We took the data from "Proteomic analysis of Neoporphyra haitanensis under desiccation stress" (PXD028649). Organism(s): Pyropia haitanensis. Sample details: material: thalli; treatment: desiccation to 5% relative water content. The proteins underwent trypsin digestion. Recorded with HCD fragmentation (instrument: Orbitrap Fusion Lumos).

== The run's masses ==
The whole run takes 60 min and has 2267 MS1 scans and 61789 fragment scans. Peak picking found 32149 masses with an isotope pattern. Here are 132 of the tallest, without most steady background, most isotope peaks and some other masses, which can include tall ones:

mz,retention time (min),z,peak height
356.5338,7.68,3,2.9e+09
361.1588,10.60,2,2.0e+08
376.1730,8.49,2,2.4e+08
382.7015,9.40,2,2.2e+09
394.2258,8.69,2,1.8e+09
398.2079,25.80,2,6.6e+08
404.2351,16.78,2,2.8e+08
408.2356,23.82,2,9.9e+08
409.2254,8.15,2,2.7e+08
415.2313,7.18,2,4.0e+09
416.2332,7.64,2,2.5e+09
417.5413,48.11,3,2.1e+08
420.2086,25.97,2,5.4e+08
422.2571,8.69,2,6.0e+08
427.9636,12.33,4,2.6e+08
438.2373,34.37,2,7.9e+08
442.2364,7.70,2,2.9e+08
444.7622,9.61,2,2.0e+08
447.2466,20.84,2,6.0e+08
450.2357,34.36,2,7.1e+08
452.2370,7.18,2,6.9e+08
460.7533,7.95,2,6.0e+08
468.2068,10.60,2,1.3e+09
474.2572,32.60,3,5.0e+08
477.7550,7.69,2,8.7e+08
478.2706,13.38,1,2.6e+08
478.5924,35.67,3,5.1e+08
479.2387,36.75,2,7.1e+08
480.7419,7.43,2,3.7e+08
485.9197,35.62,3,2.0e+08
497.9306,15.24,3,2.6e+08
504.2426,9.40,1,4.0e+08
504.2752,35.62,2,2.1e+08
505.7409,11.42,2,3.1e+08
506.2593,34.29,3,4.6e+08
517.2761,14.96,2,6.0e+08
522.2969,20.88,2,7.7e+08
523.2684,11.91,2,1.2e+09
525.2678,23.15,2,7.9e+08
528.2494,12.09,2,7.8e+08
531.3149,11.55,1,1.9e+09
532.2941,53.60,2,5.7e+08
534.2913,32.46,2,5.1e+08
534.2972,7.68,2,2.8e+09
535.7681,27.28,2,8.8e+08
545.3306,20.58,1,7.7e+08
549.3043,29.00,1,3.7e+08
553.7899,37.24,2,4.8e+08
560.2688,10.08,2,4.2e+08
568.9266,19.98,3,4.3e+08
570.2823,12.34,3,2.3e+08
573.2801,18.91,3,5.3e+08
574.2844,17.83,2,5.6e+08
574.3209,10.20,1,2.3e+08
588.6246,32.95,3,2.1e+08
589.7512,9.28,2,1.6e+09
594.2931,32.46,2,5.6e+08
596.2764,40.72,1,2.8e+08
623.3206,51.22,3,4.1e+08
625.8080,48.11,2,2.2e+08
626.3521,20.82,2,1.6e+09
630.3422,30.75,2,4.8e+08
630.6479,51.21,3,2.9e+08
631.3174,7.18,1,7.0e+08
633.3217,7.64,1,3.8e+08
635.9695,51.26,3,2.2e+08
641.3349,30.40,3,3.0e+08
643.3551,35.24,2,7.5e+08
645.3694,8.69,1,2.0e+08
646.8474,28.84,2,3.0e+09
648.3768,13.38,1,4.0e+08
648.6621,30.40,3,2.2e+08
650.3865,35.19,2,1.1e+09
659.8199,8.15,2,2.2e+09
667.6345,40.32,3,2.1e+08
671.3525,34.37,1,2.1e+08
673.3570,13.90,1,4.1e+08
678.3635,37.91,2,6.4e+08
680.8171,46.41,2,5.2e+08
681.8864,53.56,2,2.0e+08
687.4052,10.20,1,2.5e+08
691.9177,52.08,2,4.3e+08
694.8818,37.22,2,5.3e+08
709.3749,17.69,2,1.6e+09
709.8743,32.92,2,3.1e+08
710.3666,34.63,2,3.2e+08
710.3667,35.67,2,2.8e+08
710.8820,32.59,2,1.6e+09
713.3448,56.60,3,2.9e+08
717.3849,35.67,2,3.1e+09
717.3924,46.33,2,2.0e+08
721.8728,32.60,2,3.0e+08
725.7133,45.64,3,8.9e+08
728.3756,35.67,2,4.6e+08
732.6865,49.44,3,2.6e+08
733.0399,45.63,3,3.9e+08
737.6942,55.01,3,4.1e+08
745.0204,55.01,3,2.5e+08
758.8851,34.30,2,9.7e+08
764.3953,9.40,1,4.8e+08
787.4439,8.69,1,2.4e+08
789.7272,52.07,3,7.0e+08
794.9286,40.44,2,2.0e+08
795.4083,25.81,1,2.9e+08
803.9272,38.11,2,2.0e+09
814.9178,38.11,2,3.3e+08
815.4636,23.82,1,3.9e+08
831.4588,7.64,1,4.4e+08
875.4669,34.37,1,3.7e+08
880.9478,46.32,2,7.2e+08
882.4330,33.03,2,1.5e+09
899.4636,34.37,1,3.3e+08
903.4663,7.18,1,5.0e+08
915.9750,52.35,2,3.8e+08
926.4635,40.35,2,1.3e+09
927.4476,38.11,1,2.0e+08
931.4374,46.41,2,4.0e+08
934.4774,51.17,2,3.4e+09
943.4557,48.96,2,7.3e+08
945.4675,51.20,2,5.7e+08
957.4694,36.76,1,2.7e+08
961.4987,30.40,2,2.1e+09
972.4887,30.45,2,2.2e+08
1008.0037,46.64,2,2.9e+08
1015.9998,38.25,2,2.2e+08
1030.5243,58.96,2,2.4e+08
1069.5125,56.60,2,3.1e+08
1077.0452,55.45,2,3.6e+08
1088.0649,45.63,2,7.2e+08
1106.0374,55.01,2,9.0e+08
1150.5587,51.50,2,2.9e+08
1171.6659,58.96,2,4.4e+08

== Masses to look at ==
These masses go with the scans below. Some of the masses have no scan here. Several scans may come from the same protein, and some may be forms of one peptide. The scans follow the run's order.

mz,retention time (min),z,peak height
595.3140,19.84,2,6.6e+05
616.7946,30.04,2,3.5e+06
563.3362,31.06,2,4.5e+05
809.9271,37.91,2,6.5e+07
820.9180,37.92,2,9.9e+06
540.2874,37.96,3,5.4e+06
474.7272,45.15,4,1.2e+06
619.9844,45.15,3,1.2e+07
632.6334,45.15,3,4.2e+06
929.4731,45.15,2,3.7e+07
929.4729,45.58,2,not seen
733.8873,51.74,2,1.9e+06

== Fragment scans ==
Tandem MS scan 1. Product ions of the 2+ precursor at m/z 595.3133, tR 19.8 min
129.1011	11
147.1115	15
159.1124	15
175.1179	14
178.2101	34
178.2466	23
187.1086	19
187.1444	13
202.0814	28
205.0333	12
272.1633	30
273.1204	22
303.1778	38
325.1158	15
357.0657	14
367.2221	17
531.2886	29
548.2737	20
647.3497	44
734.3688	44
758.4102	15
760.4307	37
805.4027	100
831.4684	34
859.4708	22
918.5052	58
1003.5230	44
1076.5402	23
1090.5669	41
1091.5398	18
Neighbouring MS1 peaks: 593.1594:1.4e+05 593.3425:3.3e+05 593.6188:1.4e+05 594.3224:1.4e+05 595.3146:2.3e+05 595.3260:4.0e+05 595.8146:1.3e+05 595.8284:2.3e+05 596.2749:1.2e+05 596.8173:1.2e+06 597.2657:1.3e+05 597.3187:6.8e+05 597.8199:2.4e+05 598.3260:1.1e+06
Peak assignments:
m/z 159.1124: a2+
m/z 175.1179: y1+
m/z 187.1086: b2+
m/z 303.1778: y2+
m/z 531.2886: y4+
m/z 758.4102: y6+
m/z 859.4708: y7+
m/z 1003.5230: y9+
m/z 1090.5669: y10+
Top hit: VSGSTNILDQR
Conf.: firm
Source protein: Allophycocyanin subunit beta-18 (apcF, Q1XDS1, Pyropia yezoensis)

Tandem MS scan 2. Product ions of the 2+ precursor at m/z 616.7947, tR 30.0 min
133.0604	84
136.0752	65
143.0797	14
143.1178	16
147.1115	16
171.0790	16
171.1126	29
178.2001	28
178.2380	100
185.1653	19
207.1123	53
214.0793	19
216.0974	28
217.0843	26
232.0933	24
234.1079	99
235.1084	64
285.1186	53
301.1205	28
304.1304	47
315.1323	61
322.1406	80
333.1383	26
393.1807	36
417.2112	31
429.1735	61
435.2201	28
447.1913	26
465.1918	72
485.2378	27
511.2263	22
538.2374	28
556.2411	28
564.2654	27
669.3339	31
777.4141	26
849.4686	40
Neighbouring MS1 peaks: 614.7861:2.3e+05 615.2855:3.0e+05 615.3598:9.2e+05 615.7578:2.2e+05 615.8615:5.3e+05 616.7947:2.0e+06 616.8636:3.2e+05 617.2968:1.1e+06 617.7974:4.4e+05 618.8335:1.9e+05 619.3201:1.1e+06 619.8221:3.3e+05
Peak assignments:
m/z 133.0604: y1+
m/z 136.0752: imm. Y
m/z 207.1123: a2+
m/z 216.0974: y2-H2O+
m/z 217.0843: y2-NH3+
m/z 232.0933: int(SGS)
m/z 234.1079: y2+
m/z 235.1084: b2+
m/z 304.1304: b3-H2O+
m/z 322.1406: b3+
m/z 333.1383: int(SGST)
m/z 393.1807: int(ASYA)
m/z 447.1913: y5-H2O+
m/z 465.1918: y5+
m/z 538.2374: b5-H2O+
m/z 556.2411: b5+
m/z 564.2654: y6+
m/z 669.3339: b6+
Top hit: YASYALVSGSTN
Conf.: firm
Source protein: Allophycocyanin subunit beta-18 (apcF, Q1XDS1, Pyropia yezoensis)

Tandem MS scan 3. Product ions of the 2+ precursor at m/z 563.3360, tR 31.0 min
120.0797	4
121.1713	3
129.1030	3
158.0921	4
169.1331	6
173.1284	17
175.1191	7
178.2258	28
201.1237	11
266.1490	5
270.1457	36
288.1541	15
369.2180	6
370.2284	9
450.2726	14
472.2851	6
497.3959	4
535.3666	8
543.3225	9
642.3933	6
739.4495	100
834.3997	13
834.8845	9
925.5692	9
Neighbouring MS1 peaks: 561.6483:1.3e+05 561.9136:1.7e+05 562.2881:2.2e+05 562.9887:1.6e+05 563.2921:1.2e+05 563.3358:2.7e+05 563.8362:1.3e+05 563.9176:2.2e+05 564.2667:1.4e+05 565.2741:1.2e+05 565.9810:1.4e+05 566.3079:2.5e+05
Peak assignments:
m/z 158.0921: y1-NH3+
m/z 173.1284: a2+
m/z 175.1191: y1+
m/z 201.1237: b2+
m/z 270.1457: b3-H2O+
m/z 288.1541: b3+
m/z 369.2180: b4-H2O+
m/z 370.2284: y7++
m/z 472.2851: y4+
m/z 543.3225: y5+
m/z 642.3933: y6+
m/z 739.4495: y7+
Top hit: SLSVPVAPTVR
Conf.: firm
Source protein: Allophycocyanin subunit beta-18 (apcF, Q1XDS1, Pyropia yezoensis)

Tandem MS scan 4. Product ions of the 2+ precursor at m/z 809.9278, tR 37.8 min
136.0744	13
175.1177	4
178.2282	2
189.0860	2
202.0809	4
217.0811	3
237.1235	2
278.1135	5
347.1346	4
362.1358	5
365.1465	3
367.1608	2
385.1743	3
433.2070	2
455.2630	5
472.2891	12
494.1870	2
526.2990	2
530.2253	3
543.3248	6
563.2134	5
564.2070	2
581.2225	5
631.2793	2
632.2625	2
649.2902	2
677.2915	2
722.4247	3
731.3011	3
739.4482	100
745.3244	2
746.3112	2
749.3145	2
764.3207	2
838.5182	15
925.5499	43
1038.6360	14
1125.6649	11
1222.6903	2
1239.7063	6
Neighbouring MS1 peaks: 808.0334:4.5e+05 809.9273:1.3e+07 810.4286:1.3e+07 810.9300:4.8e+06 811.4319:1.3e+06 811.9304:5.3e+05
Relative to scan 3, the neutral mass is about 493.18 Da heavier. Recurring here: scan 3's y1+, y4+, y5+ and y7+.
Peak assignments:
m/z 136.0744: imm. Y
m/z 175.1177: y1+
m/z 189.0860: a2+
m/z 202.0809: int(NS)
m/z 217.0811: b2+
m/z 278.1135: int(YN)
m/z 347.1346: int(YNS-H2O)
m/z 362.1358: b3-H2O+
m/z 365.1465: int(YNS)
m/z 455.2630: y4-NH3+
m/z 472.2891: y4+
m/z 494.1870: b4+
m/z 526.2990: y5-NH3+
m/z 543.3248: y5+
m/z 563.2134: b5-H2O+
m/z 581.2225: b5+
m/z 722.4247: y7-NH3+
m/z 739.4482: y7+
m/z 764.3207: b7-NH3+
m/z 838.5182: y8+
m/z 925.5499: y9+
m/z 1038.6360: y10+
m/z 1125.6649: y11+
m/z 1222.6903: y12-NH3+
m/z 1239.7063: y12+
Top hit: DTYNSLSVPVAPTVR
Conf.: firm
Source protein: Allophycocyanin subunit beta-18 (apcF, Q1XDS1, Pyropia yezoensis)

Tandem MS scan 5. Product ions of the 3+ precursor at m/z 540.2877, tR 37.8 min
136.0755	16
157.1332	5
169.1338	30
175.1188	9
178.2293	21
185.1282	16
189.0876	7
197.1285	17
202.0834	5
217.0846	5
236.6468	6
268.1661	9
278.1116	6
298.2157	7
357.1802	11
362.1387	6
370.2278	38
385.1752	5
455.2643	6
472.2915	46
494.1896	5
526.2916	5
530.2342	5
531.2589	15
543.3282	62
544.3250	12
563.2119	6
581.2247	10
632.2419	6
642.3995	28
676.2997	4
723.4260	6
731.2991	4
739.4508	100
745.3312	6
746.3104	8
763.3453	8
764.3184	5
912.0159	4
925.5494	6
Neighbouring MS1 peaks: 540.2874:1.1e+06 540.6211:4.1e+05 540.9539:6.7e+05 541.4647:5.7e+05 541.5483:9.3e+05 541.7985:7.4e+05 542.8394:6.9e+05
Same neutral mass as scan 4, at another charge and at about the same time. The peaks in common include scan 4's b2+, b4+, b5+, y1+, y4+, y5+, y7+ and y9+.
Peak assignments:
m/z 136.0755: imm. Y
m/z 169.1338: int(VP-CO)
m/z 175.1188: y1+
m/z 189.0876: a2+
m/z 197.1285: int(VP)
m/z 202.0834: int(NS)
m/z 217.0846: b2+
m/z 236.6468: y4++
m/z 268.1661: int(PVA)
m/z 362.1387: b3-H2O+
m/z 370.2278: y7++
m/z 455.2643: y4-NH3+
m/z 472.2915: y4+
m/z 494.1896: b4+
m/z 526.2916: y5-NH3+
m/z 543.3282: y5+
m/z 563.2119: b5-H2O+
m/z 581.2247: b5+
m/z 642.3995: y6+
m/z 676.2997: b6-H2O+
m/z 739.4508: y7+
m/z 763.3453: b7-H2O+
m/z 764.3184: b7-NH3+
m/z 925.5494: y9+
Top hit: DTYNSLSVPVAPTVR
Conf.: firm
Source protein: Allophycocyanin subunit beta-18 (apcF, Q1XDS1, Pyropia yezoensis)

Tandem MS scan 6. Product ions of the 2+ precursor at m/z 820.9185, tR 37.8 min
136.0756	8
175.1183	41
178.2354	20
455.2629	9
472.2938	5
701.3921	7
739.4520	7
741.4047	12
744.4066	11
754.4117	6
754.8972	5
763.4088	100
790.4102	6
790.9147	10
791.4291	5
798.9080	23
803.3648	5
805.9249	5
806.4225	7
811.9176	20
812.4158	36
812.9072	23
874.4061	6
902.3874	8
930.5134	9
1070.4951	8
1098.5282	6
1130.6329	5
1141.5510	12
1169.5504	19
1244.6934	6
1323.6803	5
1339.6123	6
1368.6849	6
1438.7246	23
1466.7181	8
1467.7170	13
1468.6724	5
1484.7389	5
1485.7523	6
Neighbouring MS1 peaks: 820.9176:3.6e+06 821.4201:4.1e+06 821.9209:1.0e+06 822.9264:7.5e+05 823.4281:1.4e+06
Peak assignments: no ion series assigned
Top hit: not identified

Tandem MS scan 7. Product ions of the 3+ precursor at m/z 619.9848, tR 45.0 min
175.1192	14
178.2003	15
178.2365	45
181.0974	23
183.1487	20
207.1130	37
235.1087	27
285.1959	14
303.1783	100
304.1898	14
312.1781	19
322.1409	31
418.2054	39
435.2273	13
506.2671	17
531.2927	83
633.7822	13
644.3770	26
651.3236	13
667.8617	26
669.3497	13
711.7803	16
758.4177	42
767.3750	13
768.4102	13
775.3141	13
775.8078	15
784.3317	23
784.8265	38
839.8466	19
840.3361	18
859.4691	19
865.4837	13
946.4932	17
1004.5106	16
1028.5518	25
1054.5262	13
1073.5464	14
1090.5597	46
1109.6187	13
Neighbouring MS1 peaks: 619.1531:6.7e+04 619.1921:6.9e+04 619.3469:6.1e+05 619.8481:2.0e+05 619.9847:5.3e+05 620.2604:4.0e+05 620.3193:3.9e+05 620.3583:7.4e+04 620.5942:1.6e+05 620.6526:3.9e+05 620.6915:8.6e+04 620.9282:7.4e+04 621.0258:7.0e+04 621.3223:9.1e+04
Relative to scan 2, the neutral mass is about 625.36 Da heavier. The peaks in common include scan 2's b2+ and b3+. Moved by the same mass: that scan's y1+ to 758.4177 (y6+ here), y2+ to 859.4691 (y7+ here), y5+ to 1090.5597 (y10+ here).
Peak assignments:
m/z 175.1192: y1+
m/z 207.1130: a2+
m/z 235.1087: b2+
m/z 303.1783: y2+
m/z 322.1409: b3+
m/z 418.2054: y3+
m/z 435.2273: int(SYAL)
m/z 531.2927: y4+
m/z 644.3770: y5+
m/z 651.3236: b6-H2O+
m/z 758.4177: y6+
m/z 859.4691: y7+
m/z 946.4932: y8+
m/z 1090.5597: y10+
Top hit: YASYALVSGSTNILDQR
Conf.: firm
Source protein: Allophycocyanin subunit beta-18 (apcF, Q1XDS1, Pyropia yezoensis)

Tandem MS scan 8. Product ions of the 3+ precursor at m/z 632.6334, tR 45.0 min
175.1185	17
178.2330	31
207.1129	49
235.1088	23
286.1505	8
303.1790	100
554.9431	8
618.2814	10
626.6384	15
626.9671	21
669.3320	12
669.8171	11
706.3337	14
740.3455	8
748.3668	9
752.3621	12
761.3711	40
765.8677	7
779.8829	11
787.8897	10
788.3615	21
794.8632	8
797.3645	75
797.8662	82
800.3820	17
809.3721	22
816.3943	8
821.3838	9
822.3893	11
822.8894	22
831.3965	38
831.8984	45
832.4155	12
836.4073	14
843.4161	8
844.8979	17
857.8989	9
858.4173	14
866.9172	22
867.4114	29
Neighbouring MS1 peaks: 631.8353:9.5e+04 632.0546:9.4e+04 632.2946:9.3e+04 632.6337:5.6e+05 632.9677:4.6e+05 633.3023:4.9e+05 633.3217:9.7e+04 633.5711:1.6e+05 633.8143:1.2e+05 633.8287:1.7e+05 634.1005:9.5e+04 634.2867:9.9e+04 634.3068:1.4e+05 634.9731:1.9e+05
Peak assignments:
m/z 175.1185: y1+
m/z 207.1129: a2+
m/z 235.1088: b2+
m/z 286.1505: y2-NH3+
m/z 303.1790: y2+
m/z 626.6384: precursor-H2O+++
m/z 626.9671: precursor-NH3+++
m/z 669.3320: b6+
m/z 706.3337: y13++
m/z 787.8897: y14++
m/z 822.3893: y15-H2O++
m/z 822.8894: y15-NH3++
m/z 831.3965: y15++
m/z 831.8984: y15++ 13C
m/z 857.8989: y16-H2O++
m/z 866.9172: y16++
m/z 867.4114: y16++ 13C
Top hit: YASYALVSGSTNILDQR with a calcium ion in place of two protons (+37.947 Da); the site is not settled
Conf.: tentative
Source protein: Allophycocyanin subunit beta-18 (apcF, Q1XDS1, Pyropia yezoensis), if the peptide is right

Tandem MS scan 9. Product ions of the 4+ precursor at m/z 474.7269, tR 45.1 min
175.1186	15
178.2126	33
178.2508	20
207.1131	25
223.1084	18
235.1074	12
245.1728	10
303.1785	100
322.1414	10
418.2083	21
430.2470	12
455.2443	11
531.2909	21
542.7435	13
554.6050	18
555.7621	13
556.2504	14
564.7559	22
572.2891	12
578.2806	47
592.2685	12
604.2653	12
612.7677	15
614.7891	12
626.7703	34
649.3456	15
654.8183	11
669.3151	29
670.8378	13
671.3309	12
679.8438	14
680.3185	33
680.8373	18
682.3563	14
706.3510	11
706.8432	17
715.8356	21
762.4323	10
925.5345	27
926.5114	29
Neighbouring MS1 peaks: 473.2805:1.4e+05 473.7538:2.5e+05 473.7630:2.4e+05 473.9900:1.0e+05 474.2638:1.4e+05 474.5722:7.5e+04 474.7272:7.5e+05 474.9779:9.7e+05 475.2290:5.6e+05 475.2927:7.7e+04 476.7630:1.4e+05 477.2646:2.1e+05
Peak assignments: no ion series assigned
Top hit: no reliable match

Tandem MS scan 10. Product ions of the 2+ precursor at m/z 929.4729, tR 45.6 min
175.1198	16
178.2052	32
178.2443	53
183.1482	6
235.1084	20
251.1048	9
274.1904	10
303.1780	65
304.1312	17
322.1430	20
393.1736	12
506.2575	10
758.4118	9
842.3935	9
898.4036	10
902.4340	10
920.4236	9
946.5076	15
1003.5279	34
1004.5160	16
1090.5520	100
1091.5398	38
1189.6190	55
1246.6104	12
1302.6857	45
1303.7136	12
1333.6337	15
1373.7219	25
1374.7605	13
Same neutral mass as scan 7, at another charge. Shared peaks include that scan's b2+, b3+, y1+, y2+, y6+, y8+ and y10+.
Peak assignments:
m/z 175.1198: y1+
m/z 235.1084: b2+
m/z 251.1048: int(SY)
m/z 303.1780: y2+
m/z 304.1312: b3-H2O+
m/z 322.1430: b3+
m/z 758.4118: y6+
m/z 946.5076: y8+
m/z 1003.5279: y9+
m/z 1090.5520: y10+
m/z 1189.6190: y11+
m/z 1302.6857: y12+
m/z 1373.7219: y13+
Top hit: YASYALVSGSTNILDQR
Conf.: firm
Source protein: Allophycocyanin subunit beta-18 (apcF, Q1XDS1, Pyropia yezoensis)

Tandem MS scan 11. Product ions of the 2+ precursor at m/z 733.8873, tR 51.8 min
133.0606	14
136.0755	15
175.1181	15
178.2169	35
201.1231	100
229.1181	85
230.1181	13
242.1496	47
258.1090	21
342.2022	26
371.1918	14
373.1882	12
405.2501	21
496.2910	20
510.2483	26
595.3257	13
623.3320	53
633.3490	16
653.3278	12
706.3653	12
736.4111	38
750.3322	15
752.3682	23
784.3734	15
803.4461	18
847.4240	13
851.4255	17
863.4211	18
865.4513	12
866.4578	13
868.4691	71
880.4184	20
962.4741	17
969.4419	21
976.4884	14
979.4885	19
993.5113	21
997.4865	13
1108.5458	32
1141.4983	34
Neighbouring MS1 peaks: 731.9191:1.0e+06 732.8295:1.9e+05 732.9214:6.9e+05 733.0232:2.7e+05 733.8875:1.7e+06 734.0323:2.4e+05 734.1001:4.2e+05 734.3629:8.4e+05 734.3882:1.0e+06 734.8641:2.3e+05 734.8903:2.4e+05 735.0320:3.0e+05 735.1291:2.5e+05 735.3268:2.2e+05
Peak assignments:
m/z 133.0606: y1+
m/z 201.1231: a2+
m/z 229.1181: b2+
m/z 342.2022: b3+
m/z 371.1918: int(IQE)
m/z 373.1882: int(PFQ)
m/z 496.2910: y4+
m/z 510.2483: int(PFQH)
m/z 623.3320: int(PFQHL)
m/z 736.4111: int(PFQHLI)
m/z 868.4691: y7+
m/z 1108.5458: b9+
Top hit: DIIQEPFQHLIN
Conf.: firm
Source protein: Allophycocyanin subunit beta-18 (apcF, Q1XDS1, Pyropia yezoensis)

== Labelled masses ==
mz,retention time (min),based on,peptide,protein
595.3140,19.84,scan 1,VSGSTNILDQR,apcF
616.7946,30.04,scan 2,YASYALVSGSTN,apcF
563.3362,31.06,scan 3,SLSVPVAPTVR,apcF
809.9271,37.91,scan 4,DTYNSLSVPVAPTVR,apcF
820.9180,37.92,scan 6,unknown,-
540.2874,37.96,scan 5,DTYNSLSVPVAPTVR,apcF
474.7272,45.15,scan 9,unknown,-
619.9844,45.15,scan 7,YASYALVSGSTNILDQR,apcF
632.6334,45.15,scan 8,YASYALVSGSTNILDQR with a calcium ion in place of two protons (+37.947 Da); the site is not settled (only a guess),"apcF, if the peptide is right"
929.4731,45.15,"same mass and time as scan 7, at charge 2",YASYALVSGSTNILDQR,apcF
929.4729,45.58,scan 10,YASYALVSGSTNILDQR,apcF
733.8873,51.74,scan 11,DIIQEPFQHLIN,apcF

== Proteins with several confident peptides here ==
- Scans 1, 2, 3, 4, 5, 7, 10 and 11: 6 peptides of Allophycocyanin subunit beta-18 (apcF, Q1XDS1, Pyropia yezoensis). These scans cover residues 92-108, 115-129 and 151-162 of its 169 residues. Scan 8 may belong here too.